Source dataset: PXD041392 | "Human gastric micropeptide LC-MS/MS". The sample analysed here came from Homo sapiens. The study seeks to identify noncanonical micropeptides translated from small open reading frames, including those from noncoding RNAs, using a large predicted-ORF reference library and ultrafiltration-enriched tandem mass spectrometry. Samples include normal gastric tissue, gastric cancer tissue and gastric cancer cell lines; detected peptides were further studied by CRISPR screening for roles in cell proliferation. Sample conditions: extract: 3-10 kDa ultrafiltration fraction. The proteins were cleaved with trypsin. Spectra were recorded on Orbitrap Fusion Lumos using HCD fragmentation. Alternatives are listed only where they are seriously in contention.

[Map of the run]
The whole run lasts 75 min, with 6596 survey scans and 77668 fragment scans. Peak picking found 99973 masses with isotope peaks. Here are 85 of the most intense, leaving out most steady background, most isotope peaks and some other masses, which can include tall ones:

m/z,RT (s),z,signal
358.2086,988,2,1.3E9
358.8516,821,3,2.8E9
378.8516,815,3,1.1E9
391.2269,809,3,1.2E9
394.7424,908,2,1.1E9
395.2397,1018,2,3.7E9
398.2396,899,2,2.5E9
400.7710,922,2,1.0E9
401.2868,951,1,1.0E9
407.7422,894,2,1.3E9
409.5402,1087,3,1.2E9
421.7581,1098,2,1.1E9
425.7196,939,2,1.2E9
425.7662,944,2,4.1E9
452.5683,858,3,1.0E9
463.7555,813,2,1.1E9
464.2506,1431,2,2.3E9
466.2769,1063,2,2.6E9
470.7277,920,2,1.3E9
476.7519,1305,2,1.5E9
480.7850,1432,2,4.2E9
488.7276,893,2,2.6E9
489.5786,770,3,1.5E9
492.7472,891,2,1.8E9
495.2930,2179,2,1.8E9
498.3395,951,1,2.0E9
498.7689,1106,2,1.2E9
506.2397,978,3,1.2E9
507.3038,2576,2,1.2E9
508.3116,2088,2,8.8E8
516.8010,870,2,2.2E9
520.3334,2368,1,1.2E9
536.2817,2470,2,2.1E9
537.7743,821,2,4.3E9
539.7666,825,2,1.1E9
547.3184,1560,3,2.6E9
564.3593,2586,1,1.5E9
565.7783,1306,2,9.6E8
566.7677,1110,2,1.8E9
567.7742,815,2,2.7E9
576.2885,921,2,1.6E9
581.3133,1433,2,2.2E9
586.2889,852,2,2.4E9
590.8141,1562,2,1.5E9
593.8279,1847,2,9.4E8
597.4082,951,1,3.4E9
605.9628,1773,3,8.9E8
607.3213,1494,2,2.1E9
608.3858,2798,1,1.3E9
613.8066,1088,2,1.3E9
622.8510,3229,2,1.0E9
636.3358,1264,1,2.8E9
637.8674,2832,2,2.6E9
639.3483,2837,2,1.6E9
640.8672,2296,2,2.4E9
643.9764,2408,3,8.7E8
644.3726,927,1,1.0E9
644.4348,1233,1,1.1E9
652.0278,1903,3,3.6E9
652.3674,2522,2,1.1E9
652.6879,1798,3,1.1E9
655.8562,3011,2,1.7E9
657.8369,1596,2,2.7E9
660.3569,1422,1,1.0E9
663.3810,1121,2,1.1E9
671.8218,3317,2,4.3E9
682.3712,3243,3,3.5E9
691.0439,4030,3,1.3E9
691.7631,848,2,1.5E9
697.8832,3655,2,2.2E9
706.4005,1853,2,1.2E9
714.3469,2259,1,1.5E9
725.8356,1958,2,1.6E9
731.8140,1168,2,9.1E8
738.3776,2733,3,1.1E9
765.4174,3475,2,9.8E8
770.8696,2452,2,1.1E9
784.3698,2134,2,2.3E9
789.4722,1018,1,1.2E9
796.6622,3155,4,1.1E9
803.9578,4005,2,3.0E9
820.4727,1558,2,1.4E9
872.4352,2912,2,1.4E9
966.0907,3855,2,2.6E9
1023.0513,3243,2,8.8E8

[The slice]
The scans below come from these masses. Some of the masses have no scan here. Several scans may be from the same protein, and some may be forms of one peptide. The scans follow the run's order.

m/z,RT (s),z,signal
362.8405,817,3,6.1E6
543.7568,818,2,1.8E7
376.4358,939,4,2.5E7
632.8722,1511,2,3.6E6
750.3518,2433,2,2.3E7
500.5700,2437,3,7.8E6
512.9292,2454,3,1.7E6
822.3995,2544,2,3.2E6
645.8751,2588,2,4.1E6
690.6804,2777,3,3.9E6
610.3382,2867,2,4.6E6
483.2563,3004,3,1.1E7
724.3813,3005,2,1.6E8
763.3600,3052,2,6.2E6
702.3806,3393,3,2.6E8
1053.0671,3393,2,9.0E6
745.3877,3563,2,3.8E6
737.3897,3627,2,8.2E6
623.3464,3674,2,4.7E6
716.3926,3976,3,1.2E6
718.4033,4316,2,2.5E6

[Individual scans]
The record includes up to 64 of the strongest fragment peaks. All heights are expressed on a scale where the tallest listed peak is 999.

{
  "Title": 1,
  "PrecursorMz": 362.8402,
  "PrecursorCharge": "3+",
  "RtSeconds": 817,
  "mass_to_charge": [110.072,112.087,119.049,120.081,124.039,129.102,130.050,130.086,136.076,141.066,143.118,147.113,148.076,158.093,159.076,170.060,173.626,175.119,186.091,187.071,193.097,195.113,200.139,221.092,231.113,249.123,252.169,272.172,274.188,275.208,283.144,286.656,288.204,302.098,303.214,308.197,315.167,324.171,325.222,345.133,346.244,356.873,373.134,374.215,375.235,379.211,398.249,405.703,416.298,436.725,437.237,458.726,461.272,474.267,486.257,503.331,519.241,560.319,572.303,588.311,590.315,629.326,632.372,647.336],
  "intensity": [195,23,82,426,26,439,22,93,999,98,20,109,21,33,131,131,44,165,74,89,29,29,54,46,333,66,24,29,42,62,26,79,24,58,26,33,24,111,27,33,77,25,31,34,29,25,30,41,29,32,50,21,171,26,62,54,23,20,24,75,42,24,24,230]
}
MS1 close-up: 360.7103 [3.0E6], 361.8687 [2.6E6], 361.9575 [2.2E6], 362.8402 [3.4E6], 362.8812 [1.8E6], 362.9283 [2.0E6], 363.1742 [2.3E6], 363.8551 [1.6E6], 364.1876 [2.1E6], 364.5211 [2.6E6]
Matched peaks:
- y(1) +K, 147.113
- y(2) +K, 275.208
- y(3) +A, 346.244
- y(3)^2, 173.626
- y(4) +D, 461.272
- y(5) +E, 590.315
- y(6) +G, 647.336
- y(6)^2, 324.171
- y(7)^2 +Y, 405.703
- y(1)-H2O, 129.102
- y(1)-NH3, 130.086
- y(5)-H2O, 572.303
- y(5)-H2O^2, 286.656
- y(6)-H2O, 629.326
- y(6)-H2O^2, 315.167
- a(2), 249.123
- GE-CO internal, 159.076
- GE internal, 187.071
- YG-CO internal, 193.097
- AK internal, 200.139
- YG internal, 221.092
- GED internal, 302.098
- GEDA internal, 373.134
- immonium F, 120.081
- immonium Y, 136.076
Peptide: EFYGEDAKK
Probability: 99%

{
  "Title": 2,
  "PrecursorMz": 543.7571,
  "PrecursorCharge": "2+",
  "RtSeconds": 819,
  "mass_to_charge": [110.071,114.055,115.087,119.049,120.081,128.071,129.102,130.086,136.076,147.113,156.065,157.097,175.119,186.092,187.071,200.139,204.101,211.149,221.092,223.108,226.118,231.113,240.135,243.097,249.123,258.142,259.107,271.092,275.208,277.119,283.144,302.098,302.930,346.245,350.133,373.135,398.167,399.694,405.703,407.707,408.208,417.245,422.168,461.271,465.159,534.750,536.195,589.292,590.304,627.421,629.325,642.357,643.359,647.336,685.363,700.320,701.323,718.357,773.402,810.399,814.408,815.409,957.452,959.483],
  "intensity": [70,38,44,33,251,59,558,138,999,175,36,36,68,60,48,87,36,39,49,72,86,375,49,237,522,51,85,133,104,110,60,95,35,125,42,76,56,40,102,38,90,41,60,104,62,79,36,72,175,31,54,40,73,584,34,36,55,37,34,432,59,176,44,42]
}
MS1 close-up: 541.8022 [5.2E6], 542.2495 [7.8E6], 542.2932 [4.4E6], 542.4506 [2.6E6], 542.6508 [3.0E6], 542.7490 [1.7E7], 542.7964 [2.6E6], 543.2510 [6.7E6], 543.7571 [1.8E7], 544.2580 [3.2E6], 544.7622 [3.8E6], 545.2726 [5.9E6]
Same neutral mass as scan 1, in a different charge state and at about the same time. Shared peaks include scan 1's y(1), y(2), y(3), y(4), y(6) and y(7)^2.
Matched peaks:
- y(1) +K, 147.113
- y(2) +K, 275.208
- y(3) +A, 346.245
- y(4) +D, 461.271
- y(6) +GE, 647.336
- y(7) +Y, 810.399
- y(7)^2, 405.703
- b(2) +EF, 277.119
- y(1)-H2O, 129.102
- y(1)-NH3, 130.086
- y(6)-H2O, 629.325
- b(2)-H2O, 259.107
- b(3)-H2O, 422.168
- a(2), 249.123
- p-H2O^2, 534.750
- GE internal, 187.071
- AK internal, 200.139
- YG internal, 221.092
- GED internal, 302.098
- YGE internal, 350.133
- GEDA internal, 373.135
- YGED internal, 465.159
- immonium F, 120.081
- immonium Y, 136.076
Peptide: EFYGEDAKK
Probability: 99%

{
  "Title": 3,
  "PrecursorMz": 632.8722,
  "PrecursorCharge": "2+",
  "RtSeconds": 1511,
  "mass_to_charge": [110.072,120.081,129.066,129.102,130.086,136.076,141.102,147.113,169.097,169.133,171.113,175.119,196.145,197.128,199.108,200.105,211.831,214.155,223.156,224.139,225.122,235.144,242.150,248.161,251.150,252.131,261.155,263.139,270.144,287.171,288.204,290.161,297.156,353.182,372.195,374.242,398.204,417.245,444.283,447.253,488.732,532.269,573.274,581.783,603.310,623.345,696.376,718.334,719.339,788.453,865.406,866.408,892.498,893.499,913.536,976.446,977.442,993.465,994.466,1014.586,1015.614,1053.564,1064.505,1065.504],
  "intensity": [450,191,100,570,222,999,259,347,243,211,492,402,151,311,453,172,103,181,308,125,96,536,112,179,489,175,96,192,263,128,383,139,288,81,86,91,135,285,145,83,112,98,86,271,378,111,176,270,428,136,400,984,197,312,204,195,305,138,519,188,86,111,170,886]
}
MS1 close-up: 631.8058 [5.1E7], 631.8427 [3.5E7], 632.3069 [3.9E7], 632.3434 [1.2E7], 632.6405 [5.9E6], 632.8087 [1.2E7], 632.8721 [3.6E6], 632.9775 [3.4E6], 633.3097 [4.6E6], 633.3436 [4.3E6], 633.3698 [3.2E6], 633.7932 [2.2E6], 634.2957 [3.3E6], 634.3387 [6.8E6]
Matched peaks:
- y(1) +K, 147.113
- y(3) +GG, 261.155
- y(4) +L, 374.242
- y(9), 913.536
- y(10) +T, 1014.586
- b(2) +HL, 251.150
- y(1)-H2O, 129.102
- y(1)-NH3, 130.086
- a(2), 223.156
- immonium H, 110.072
Peptide: HLTPVTLELGGK
Probability: 90%

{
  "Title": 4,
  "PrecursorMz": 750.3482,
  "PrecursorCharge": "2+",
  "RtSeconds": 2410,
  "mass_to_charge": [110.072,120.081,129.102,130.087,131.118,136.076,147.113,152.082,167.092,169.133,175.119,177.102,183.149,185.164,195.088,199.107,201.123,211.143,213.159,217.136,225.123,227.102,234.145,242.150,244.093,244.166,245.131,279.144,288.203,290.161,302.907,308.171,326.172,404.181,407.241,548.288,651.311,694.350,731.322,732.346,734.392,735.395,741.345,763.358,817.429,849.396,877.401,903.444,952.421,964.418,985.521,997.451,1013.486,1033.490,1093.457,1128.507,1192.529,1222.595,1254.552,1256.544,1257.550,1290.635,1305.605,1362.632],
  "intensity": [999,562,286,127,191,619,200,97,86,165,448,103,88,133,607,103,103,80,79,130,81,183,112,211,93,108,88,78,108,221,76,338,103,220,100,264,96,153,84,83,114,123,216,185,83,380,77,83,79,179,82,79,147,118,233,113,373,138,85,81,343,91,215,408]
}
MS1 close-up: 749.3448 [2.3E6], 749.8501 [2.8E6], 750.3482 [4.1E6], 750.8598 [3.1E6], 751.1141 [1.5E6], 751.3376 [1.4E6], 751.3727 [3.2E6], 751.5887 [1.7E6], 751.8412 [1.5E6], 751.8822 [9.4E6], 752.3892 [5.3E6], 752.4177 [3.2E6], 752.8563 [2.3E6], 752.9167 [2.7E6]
Matched peaks:
- y(1) +R, 175.119
- y(4) +LME, 548.288
- y(6) +WD, 849.396
- y(7) +D, 964.418
- y(8) +E, 1093.457
- y(9) +V, 1192.529
- y(10) +I, 1305.605
- y(11) +G, 1362.632
- b(2) +HG, 195.088
- b(3) +I, 308.171
- b(4) +V, 407.241
- b(6) +ED, 651.311
- b(8) +WD, 952.421
- b(3)-H2O, 290.161
- a(2), 167.092
- p-H2O^2, 741.345
- IV-CO internal, 185.164
- IV internal, 213.159
- LM-CO internal, 217.136
- LM internal, 245.131
- immonium H, 110.072
Peptide: HGIVEDWDLMER
Probability: 99%

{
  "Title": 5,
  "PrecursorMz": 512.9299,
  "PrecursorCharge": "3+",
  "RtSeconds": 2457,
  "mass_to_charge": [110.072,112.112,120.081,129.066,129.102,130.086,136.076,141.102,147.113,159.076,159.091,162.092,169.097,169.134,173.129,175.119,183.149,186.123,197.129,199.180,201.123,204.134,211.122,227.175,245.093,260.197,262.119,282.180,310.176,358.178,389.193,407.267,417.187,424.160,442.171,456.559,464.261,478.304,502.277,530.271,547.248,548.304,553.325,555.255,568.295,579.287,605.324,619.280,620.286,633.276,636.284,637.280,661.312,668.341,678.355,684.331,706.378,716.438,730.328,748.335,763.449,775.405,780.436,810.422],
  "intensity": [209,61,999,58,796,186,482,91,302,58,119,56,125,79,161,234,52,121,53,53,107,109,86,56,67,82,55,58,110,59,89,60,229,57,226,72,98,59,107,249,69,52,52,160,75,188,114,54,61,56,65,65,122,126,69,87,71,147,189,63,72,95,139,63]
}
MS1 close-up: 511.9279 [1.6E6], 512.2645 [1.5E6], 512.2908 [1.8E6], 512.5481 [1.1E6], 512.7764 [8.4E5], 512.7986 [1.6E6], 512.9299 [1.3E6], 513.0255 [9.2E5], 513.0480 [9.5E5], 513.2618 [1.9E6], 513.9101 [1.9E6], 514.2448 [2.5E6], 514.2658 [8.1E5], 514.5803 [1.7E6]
Matched peaks:
- y(1) +K, 147.113
- y(2) +G, 204.134
- y(6), 548.304
- y(7) +G, 605.324
- y(8) +T, 706.378
- b(3) +[+42.0106]-FDH, 442.171
- b(4) +I, 555.255
- b(5) +L, 668.341
- y(1)-H2O, 129.102
- y(1)-NH3, 130.086
- y(2)-H2O, 186.123
- b(3)-H2O, 424.160
- a(1), 162.092
- immonium H, 110.072
- immonium F, 120.081
- immonium Y, 136.076
Peptide: [+42.0106]-FDHILYTGSTGVGK
Probability: 80%

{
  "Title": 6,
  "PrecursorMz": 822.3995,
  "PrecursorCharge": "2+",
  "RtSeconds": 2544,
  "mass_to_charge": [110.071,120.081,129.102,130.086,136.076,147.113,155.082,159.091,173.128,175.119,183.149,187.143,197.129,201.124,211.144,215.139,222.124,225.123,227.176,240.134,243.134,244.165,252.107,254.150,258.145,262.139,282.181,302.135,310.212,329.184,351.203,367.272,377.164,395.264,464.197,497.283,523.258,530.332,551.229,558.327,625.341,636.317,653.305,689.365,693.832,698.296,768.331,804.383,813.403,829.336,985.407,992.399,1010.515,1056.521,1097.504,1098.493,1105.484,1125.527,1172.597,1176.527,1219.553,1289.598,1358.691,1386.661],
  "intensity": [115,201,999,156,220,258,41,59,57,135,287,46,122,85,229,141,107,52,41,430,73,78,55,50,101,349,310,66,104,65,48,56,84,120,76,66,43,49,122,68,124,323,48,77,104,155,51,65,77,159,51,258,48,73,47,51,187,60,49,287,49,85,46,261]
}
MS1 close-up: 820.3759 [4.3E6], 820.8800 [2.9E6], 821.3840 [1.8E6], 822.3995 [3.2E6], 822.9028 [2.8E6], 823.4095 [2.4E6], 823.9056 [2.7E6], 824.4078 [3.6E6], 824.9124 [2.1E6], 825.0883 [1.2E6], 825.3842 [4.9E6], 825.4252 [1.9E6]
Matched peaks:
- y(1) +K, 147.113
- y(2) +D, 262.139
- y(3) +N[+0.9840], 377.164
- y(4) +S, 464.197
- y(5) +S, 551.229
- y(6) +F, 698.296
- y(7) +M, 829.336
- y(8) +Y, 992.399
- y(9) +L, 1105.484
- y(10) +A, 1176.527
- y(11) +L, 1289.598
- y(12) +P, 1386.661
- y(12)^2, 693.832
- b(2) +EK, 258.145
- y(1)-H2O, 129.102
- y(1)-NH3, 130.086
- b(2)-H2O, 240.134
- p-H2O^2, 813.403
- PL-CO internal, 183.149
- PL internal, 211.144
- PLA internal, 282.181
- PLAL internal, 395.264
- PLALY internal, 558.327
- PLALYM internal, 689.365
- immonium F, 120.081
- immonium Y, 136.076
Peptide: EKPLALYMFSSN[+0.9840]DK
Probability: 99%

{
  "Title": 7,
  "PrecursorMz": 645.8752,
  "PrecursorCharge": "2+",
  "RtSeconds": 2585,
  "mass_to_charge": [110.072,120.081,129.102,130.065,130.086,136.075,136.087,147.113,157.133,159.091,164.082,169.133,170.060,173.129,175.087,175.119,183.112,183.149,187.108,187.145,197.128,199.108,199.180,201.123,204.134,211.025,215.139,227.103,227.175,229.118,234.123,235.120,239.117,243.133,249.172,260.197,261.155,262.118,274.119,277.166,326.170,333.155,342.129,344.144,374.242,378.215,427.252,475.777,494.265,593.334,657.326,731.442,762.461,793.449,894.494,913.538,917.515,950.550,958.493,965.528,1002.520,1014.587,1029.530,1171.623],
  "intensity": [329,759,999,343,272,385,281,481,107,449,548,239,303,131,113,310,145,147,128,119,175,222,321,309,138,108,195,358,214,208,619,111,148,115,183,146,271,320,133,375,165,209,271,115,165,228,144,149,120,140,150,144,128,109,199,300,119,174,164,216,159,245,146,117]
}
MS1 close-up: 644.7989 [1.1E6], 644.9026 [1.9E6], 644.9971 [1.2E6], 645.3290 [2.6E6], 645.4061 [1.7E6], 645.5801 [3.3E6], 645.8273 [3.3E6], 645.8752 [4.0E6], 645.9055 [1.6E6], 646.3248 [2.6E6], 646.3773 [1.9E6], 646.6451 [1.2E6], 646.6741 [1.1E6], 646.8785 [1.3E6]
Relative to scan 3, the neutral mass is about 26.01 Da heavier. Recurring here: scan 3's y(1), y(3), y(4), y(9) and y(10).
Matched peaks:
- y(1) +K, 147.113
- y(2) +G, 204.134
- y(3) +G, 261.155
- y(4) +L, 374.242
- y(9), 913.538
- y(10) +T, 1014.587
- b(1) +[+26.0157]-H, 164.082
- b(2) +L, 277.166
- b(3) +T, 378.215
- b(8), 917.515
- y(1)-H2O, 129.102
- y(1)-NH3, 130.086
- y(2)-NH3, 187.108
- a(1), 136.087
- a(2), 249.172
- immonium H, 110.072
Peptide: [+26.0157]-HLTPVTLELGGK
Probability: 85%

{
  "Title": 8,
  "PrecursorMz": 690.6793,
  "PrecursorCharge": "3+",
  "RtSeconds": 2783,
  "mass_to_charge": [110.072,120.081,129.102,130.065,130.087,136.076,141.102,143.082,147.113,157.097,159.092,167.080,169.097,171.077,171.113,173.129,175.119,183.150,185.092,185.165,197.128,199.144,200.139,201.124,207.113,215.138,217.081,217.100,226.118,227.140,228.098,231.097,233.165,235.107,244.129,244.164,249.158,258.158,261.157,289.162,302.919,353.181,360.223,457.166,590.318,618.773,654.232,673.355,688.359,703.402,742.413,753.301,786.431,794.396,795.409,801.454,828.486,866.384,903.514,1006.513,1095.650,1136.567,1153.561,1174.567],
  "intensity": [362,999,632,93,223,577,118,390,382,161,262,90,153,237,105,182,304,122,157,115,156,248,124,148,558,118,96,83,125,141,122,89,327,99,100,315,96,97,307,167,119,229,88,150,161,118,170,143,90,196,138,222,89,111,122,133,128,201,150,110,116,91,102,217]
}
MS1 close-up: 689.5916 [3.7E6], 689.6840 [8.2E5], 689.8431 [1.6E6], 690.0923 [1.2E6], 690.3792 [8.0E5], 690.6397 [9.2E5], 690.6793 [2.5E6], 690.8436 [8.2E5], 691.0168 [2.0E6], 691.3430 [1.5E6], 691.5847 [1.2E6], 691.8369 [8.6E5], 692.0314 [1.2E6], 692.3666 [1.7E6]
Matched peaks:
- y(1) +K, 147.113
- y(2) +N, 261.157
- y(3) +V, 360.223
- y(5) +TE, 590.318
- y(6) +L, 703.402
- y(8) +SL, 903.514
- b(2) +[+26.0157]-SG, 171.077
- b(3) +G, 228.098
- b(6) +GGD, 457.166
- y(1)-H2O, 129.102
- y(1)-NH3, 130.087
- y(2)-NH3, 244.129
- y(12)-H2O^2, 673.355
- b(13)-H2O^2, 618.773
- a(2), 143.082
- immonium H, 110.072
- immonium F, 120.081
Peptide: [+26.0157]-SGGGGDIHQGFQSLLTEVNK
Probability: 40%

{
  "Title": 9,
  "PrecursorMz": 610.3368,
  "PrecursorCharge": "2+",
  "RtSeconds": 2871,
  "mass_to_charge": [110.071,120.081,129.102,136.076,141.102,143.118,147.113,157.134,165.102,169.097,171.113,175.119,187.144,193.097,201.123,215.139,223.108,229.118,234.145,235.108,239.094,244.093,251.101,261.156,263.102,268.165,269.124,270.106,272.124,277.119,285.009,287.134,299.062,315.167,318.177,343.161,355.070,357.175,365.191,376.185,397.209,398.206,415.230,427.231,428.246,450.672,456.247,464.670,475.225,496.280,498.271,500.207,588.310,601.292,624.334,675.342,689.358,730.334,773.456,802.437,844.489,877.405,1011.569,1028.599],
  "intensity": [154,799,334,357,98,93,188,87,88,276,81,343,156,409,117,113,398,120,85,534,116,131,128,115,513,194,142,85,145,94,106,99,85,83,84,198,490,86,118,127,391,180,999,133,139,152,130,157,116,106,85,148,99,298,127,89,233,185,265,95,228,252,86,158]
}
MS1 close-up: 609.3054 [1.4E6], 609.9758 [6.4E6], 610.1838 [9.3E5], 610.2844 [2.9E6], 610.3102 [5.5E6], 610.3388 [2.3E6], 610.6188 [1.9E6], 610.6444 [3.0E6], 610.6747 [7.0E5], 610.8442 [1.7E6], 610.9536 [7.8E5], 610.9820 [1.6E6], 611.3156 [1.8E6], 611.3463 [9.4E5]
Matched peaks:
- y(1) +K, 147.113
- y(2) +S, 234.145
- y(9), 773.456
- y(10) +A, 844.489
- b(2) +DF, 263.102
- b(3) +L, 376.185
- y(1)-H2O, 129.102
- a(2), 235.108
- immonium F, 120.081
Peptide: DFLAGGVAAAISK
Probability: 90%

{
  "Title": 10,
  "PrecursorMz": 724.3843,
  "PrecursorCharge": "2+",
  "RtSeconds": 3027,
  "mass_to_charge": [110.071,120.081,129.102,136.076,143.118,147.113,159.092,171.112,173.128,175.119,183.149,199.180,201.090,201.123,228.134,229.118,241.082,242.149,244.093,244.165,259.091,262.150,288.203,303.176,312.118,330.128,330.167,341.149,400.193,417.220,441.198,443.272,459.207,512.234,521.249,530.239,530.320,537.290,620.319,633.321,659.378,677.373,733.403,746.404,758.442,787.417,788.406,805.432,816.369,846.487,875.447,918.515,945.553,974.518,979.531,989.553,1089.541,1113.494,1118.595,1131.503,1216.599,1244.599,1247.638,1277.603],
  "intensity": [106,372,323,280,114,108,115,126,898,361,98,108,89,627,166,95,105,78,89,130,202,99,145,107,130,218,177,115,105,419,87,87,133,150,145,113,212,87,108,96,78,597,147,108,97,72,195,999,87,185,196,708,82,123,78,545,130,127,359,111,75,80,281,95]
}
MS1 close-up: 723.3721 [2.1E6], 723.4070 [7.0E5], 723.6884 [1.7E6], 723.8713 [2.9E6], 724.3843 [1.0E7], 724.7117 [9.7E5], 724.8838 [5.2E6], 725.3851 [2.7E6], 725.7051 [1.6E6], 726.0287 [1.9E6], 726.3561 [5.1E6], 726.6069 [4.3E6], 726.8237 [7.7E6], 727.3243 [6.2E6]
Matched peaks:
- y(1) +R, 175.119
- y(2) +Q, 303.176
- y(3) +N, 417.220
- y(5) +FI, 677.373
- y(6) +Q, 805.432
- y(7) +I, 918.515
- y(8) +A, 989.553
- y(9) +E, 1118.595
- y(10) +E, 1247.638
- b(2) +SL, 201.123
- b(3) +E, 330.167
- b(4) +E, 459.207
- y(3)-NH3, 400.193
- y(6)-NH3, 788.406
- b(4)-H2O, 441.198
- b(5)-H2O, 512.234
- a(2), 173.128
- IN internal, 228.134
- EE-H2O internal, 241.082
- IQ internal, 242.149
- EE internal, 259.091
- EEA-H2O internal, 312.118
- EEA internal, 330.128
- immonium F, 120.081
Peptide: SLEEAIQFINQR
Probability: 99%

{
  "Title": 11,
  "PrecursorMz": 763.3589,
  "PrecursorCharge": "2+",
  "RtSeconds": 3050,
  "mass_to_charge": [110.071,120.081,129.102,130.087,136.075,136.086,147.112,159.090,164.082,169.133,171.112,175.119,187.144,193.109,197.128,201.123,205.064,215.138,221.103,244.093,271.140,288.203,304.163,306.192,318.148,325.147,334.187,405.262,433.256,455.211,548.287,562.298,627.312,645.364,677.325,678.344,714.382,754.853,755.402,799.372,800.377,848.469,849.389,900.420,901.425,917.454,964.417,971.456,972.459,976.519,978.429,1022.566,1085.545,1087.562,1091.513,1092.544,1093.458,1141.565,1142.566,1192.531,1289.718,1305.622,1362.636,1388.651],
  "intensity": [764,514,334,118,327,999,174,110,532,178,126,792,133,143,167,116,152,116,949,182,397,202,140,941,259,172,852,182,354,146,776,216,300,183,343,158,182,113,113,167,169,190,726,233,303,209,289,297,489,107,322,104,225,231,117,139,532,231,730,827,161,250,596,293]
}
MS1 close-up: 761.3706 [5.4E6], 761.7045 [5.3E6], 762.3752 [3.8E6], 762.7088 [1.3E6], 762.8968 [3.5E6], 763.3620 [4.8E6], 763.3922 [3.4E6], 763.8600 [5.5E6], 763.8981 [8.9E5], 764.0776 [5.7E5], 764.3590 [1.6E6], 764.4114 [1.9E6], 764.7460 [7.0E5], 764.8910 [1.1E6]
Against scan 4, the neutral mass is about 26.02 Da heavier. Shared peaks include that scan's y(1), y(4), y(6), y(7), y(8), y(9), y(10) and y(11). Shifted by that mass: scan 4's b(2) to 221.103, b(3) to 334.187, b(4) to 433.256, b(6) to 677.325, b(8) to 978.429.
Matched peaks:
- y(1) +R, 175.119
- y(2) +E, 304.163
- y(4) +LM, 548.287
- y(6) +WD, 849.389
- y(7) +D, 964.417
- y(8) +E, 1093.458
- y(9) +V, 1192.531
- y(10) +I, 1305.622
- y(11) +G, 1362.636
- b(1) +[+26.0157]-H, 164.082
- b(2) +G, 221.103
- b(3) +I, 334.187
- b(4) +V, 433.256
- b(5) +E, 562.298
- b(6) +D, 677.325
- b(8) +WD, 978.429
- b(9) +L, 1091.513
- a(1), 136.086
- a(2), 193.109
- a(3), 306.192
- a(4), 405.262
- p-NH3^2, 754.853
- GI internal, 171.112
- immonium H, 110.071
- immonium W, 159.090
Peptide: [+26.0157]-HGIVEDWDLMER
Probability: 90%

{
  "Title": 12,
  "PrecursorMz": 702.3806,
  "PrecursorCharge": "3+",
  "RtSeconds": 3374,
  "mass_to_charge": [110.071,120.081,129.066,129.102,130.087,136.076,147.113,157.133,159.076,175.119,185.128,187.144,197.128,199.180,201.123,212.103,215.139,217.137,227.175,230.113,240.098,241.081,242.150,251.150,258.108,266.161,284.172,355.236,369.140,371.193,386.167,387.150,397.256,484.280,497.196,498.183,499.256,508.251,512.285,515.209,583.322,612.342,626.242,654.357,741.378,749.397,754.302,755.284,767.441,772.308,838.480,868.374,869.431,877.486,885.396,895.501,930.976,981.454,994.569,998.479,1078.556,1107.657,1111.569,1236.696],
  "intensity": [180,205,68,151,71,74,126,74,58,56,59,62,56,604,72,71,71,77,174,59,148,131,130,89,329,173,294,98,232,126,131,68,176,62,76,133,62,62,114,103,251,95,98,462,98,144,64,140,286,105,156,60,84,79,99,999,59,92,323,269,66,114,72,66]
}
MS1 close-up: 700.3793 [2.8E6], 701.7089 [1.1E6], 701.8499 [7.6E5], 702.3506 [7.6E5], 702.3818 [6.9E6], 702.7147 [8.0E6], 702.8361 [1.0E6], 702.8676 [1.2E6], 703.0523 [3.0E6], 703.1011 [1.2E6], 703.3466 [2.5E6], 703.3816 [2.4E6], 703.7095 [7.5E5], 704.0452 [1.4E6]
Matched peaks:
- y(1) +K, 147.113
- y(2) +H, 284.172
- y(3) +L, 397.256
- y(4) +D, 512.285
- y(5) +A, 583.322
- y(6) +A, 654.357
- y(7) +L, 767.441
- y(8) +A, 838.480
- y(9) +G, 895.501
- y(10) +V, 994.569
- y(11) +L, 1107.657
- y(12) +E, 1236.696
- b(2) +LI, 227.175
- b(3) +Q, 355.236
- b(4) +E, 484.280
- b(5) +Q, 612.342
- b(6) +E, 741.378
- b(7) +Q, 869.431
- b(8) +E, 998.479
- b(9) +L, 1111.569
- y(1)-H2O, 129.102
- y(1)-NH3, 130.087
- y(2)-H2O, 266.161
- y(9)-H2O, 877.486
- y(17)-H2O^2, 930.976
- b(8)-NH3, 981.454
- a(2), 199.180
- GA internal, 129.066
- AL-CO internal, 157.133
- AL internal, 185.128
- QE-CO internal, 230.113
- QE-H2O internal, 240.098
- IQ internal, 242.150
- LH internal, 251.150
- QE internal, 258.108
- EQE-H2O internal, 369.140
- IQE internal, 371.193
- QEQ internal, 386.167
- EQE internal, 387.150
- QEQE internal, 515.209
- immonium H, 110.071
Peptide: LIQEQEQELVGALAADLHK
Probability: 99%

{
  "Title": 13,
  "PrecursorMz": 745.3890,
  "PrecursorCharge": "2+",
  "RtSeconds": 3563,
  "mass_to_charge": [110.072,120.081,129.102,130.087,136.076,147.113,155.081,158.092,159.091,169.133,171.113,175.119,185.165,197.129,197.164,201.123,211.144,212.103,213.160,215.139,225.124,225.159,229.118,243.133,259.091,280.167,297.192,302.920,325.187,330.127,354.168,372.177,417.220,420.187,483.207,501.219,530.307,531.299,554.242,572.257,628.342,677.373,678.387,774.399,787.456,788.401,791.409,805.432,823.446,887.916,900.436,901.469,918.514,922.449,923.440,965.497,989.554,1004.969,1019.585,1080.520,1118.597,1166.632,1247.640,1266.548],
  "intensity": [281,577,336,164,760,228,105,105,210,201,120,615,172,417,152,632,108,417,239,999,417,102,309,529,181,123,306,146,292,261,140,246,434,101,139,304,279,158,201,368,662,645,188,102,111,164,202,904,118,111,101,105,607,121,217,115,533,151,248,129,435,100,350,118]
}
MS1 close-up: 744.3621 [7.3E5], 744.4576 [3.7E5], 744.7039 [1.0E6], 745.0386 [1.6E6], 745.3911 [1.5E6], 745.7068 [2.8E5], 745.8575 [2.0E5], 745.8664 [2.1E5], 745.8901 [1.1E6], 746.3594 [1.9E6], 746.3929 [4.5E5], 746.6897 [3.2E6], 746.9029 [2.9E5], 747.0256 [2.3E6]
Compared with scan 10, the neutral mass is about 42.01 Da heavier. Recurring here: scan 10's y(1), y(3), y(5), y(6), y(7), y(8), y(9) and y(10). Moved by the same mass: scan 10's b(2) to 243.133, b(3) to 372.177, b(4) to 501.219.
Matched peaks:
- y(1) +R, 175.119
- y(3) +NQ, 417.220
- y(4) +I, 530.307
- y(5) +F, 677.373
- y(6) +Q, 805.432
- y(7) +I, 918.514
- y(8) +A, 989.554
- y(9) +E, 1118.597
- y(10) +E, 1247.640
- b(2) +[+42.0106]-SL, 243.133
- b(3) +E, 372.177
- b(4) +E, 501.219
- b(5) +A, 572.257
- y(1)-NH3, 158.092
- y(6)-NH3, 788.401
- b(2)-H2O, 225.124
- b(3)-H2O, 354.168
- b(4)-H2O, 483.207
- b(5)-H2O, 554.242
- a(2), 215.139
- EE internal, 259.091
- EEA internal, 330.127
- immonium F, 120.081
Peptide: [+42.0106]-SLEEAIQFINQR
Probability: 70%

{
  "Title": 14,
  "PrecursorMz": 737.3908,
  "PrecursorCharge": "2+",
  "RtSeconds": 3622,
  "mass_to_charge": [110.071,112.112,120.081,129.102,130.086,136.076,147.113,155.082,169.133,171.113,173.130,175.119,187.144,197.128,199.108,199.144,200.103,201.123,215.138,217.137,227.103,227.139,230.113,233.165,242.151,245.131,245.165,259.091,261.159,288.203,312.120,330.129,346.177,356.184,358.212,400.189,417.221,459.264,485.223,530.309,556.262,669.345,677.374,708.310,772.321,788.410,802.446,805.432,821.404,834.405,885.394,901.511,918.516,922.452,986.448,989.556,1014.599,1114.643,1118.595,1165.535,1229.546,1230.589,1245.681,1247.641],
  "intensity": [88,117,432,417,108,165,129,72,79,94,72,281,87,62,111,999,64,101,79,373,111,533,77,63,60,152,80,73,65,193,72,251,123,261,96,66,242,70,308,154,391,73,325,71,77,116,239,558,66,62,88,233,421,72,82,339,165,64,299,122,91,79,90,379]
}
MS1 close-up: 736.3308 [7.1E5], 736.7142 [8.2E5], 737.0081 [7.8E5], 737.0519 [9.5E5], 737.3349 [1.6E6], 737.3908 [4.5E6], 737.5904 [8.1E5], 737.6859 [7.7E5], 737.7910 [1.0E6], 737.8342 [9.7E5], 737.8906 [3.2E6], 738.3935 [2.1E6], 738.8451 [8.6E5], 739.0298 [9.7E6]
Compared with scan 10, this peptide measures about 26.01 Da heavier. Shared peaks include scan 10's y(1), y(3), y(5), y(6), y(7), y(8), y(9) and y(10). Shifted by that mass: scan 10's b(2) to 227.139, b(3) to 356.184, b(4) to 485.223.
Matched peaks:
- y(1) +R, 175.119
- y(3) +NQ, 417.221
- y(4) +I, 530.309
- y(5) +F, 677.374
- y(6) +Q, 805.432
- y(7) +I, 918.516
- y(8) +A, 989.556
- y(9) +E, 1118.595
- y(10) +E, 1247.641
- b(2) +[+26.0157]-SL, 227.139
- b(3) +E, 356.184
- b(4) +E, 485.223
- b(5) +A, 556.262
- b(6) +I, 669.345
- y(6)-NH3, 788.410
- a(2), 199.144
- FI-CO internal, 233.165
- IQ internal, 242.151
- EE internal, 259.091
- FI internal, 261.159
- EEA-H2O internal, 312.120
- EEA internal, 330.129
- immonium F, 120.081
Peptide: [+26.0157]-SLEEAIQFINQR
Probability: 85%

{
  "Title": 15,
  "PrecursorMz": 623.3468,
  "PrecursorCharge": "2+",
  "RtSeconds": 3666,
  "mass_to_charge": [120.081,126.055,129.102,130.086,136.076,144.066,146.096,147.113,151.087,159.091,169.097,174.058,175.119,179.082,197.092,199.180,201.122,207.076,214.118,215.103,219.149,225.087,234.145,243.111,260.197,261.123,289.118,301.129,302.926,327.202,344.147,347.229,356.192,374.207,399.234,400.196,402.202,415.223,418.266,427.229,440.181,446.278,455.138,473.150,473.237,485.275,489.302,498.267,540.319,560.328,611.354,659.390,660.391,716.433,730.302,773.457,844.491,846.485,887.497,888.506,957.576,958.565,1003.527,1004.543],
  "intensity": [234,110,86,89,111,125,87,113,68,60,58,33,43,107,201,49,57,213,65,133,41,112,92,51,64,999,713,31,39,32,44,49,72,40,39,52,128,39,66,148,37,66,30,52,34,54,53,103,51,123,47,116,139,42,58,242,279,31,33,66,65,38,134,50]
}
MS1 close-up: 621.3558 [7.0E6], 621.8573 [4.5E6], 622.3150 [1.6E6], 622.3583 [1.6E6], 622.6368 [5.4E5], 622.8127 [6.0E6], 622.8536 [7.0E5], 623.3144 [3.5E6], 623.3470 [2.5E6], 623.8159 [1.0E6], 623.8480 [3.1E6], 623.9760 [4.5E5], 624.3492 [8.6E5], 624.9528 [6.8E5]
Compared with scan 9, the neutral mass is about 26.02 Da heavier. Recurring here: that scan's y(1), y(2), y(9) and y(10). Shifted by that mass: scan 9's b(2) to 289.118, b(3) to 402.202.
Matched peaks:
- y(1) +K, 147.113
- y(2) +S, 234.145
- y(3) +I, 347.229
- y(4) +A, 418.266
- y(5) +A, 489.302
- y(8) +GVA, 716.433
- y(9) +G, 773.457
- y(10) +A, 844.491
- y(11) +L, 957.576
- b(2) +[+26.0157]-DF, 289.118
- b(3) +L, 402.202
- b(4) +A, 473.237
- y(1)-H2O, 129.102
- y(1)-NH3, 130.086
- a(2), 261.123
- a(3), 374.207
- IS internal, 201.122
- GGV internal, 214.118
- AAAI internal, 327.202
- immonium F, 120.081
Peptide: [+26.0157]-DFLAGGVAAAISK
Probability: 85%

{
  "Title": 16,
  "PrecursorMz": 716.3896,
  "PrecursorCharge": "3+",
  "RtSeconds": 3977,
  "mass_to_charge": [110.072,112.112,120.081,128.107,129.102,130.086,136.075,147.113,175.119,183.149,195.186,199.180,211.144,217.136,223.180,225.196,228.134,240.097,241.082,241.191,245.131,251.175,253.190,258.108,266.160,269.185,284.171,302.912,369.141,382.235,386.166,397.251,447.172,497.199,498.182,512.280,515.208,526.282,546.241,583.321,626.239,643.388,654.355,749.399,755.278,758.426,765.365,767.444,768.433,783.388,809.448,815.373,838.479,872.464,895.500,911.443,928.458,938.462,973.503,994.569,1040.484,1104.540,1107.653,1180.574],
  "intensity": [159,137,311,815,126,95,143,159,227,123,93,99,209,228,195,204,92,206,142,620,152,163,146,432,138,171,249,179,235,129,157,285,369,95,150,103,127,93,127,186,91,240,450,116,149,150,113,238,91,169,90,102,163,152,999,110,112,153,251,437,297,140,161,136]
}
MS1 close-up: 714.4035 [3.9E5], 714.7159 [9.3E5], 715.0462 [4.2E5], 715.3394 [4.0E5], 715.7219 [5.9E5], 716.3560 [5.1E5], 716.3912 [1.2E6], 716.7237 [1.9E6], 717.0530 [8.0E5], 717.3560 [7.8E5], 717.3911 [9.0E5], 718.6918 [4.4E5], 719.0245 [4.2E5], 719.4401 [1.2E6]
Against scan 12, the neutral mass is about 42.03 Da heavier. Shared peaks include that scan's y(2), y(4), y(5), y(7), y(8), y(9), y(10) and y(11). Shifted by that mass: that scan's b(5) to 654.355, b(6) to 783.388, b(7) to 911.443, b(8) to 1040.484.
Matched peaks:
- y(1) +K, 147.113
- y(2) +H, 284.171
- y(4) +DL, 512.280
- y(5) +A, 583.321
- y(7) +LA, 767.444
- y(8) +A, 838.479
- y(9) +G, 895.500
- y(10) +V, 994.569
- y(11) +L, 1107.653
- b(2) +[+42.0106]-LI, 269.185
- b(3) +Q, 397.251
- b(4) +E, 526.282
- b(5) +Q, 654.355
- b(6) +E, 783.388
- b(7) +Q, 911.443
- b(8) +E, 1040.484
- y(1)-H2O, 129.102
- y(1)-NH3, 130.086
- y(2)-H2O, 266.160
- b(2)-H2O, 251.175
- b(6)-H2O, 765.365
- a(1), 128.107
- a(2), 241.191
- VGA internal, 228.134
- QE-H2O internal, 240.097
- QE internal, 258.108
- QEQ internal, 386.166
- QEQE internal, 515.208
- immonium H, 110.072
Peptide: [+42.0106]-LIQEQEQELVGALAADLHK
Probability: 85%

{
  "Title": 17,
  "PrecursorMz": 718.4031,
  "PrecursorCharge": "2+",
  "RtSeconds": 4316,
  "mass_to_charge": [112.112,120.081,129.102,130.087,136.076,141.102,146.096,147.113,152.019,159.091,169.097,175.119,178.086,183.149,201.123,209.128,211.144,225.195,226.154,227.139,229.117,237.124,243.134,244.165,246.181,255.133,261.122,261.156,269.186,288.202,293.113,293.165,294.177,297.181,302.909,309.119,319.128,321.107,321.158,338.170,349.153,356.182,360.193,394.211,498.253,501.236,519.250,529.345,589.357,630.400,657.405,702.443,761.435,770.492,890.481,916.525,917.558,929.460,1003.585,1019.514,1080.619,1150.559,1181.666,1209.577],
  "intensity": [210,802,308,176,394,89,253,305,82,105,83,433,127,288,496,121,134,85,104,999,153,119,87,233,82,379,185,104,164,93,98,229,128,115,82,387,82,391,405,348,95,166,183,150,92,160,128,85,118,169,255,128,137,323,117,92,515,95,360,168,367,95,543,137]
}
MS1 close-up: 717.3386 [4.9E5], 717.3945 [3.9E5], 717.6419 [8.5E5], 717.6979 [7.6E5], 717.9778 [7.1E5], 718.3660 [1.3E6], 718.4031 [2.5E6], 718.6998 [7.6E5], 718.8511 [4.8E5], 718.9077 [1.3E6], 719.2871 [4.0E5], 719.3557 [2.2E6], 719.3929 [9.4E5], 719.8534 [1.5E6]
Matched peaks:
- y(1) +R, 175.119
- y(2) +L, 288.202
- y(4) +QL, 529.345
- y(5) +Q, 657.405
- y(6) +I, 770.492
- y(7) +F, 917.558
- y(8) +Y, 1080.619
- y(9) +T, 1181.666
- b(2) +[+26.0157]-DI, 255.133
- b(3) +T, 356.182
- b(4) +Y, 519.250
- b(2)-H2O, 237.124
- b(3)-H2O, 338.170
- b(4)-H2O, 501.236
- a(2), 227.139
- immonium F, 120.081
- immonium Y, 136.076
Peptide: [+26.0157]-DITYFIQQLLR
Probability: 80%

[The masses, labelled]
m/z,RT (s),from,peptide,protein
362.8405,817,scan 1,EFYGEDAKK,ALDH3A1
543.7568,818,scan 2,EFYGEDAKK,ALDH3A1
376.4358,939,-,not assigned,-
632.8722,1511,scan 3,HLTPVTLELGGK,ALDH3A1 (or a close relative)
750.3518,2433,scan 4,HGIVEDWDLMER,ACTR3
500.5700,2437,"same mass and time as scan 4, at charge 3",HGIVEDWDLMER,ACTR3
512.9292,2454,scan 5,[+42.0106]-FDHILYTGSTGVGK (uncertain),"ALDH3A1, if the peptide is right"
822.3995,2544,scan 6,EKPLALYMFSSN[+0.9840]DK,ALDH3A1
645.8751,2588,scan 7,[+26.0157]-HLTPVTLELGGK,ALDH3A1 (or a close relative)
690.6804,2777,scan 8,[+26.0157]-SGGGGDIHQGFQSLLTEVNK (only a guess),"SERPINB6, if the peptide is right"
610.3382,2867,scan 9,DFLAGGVAAAISK,SLC25A5
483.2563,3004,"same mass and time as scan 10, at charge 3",SLEEAIQFINQR,ALDH3A1
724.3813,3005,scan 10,SLEEAIQFINQR,ALDH3A1
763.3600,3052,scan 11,[+26.0157]-HGIVEDWDLMER,ACTR3
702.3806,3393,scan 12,LIQEQEQELVGALAADLHK,ALDH3A1
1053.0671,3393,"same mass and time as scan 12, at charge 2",LIQEQEQELVGALAADLHK,ALDH3A1
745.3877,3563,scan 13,[+42.0106]-SLEEAIQFINQR (uncertain),"ALDH3A1, if the peptide is right"
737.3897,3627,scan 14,[+26.0157]-SLEEAIQFINQR,ALDH3A1
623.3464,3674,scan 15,[+26.0157]-DFLAGGVAAAISK,SLC25A5
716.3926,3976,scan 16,[+42.0106]-LIQEQEQELVGALAADLHK,ALDH3A1
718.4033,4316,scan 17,[+26.0157]-DITYFIQQLLR (uncertain),"ACTR3 (or a close relative), if the peptide is right"

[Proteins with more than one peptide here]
- Scans 1, 2, 3, 6, 7, 10, 12, 14 and 16: 5 peptides of Aldehyde dehydrogenase, dimeric NADP-preferring (ALDH3A1, P30838). These scans cover residues 36-54, 203-214, 270-278 and 347-372 of its 453 residues. 1 of the peptides could also come from a close relative. Scans 5 and 13 may belong here too.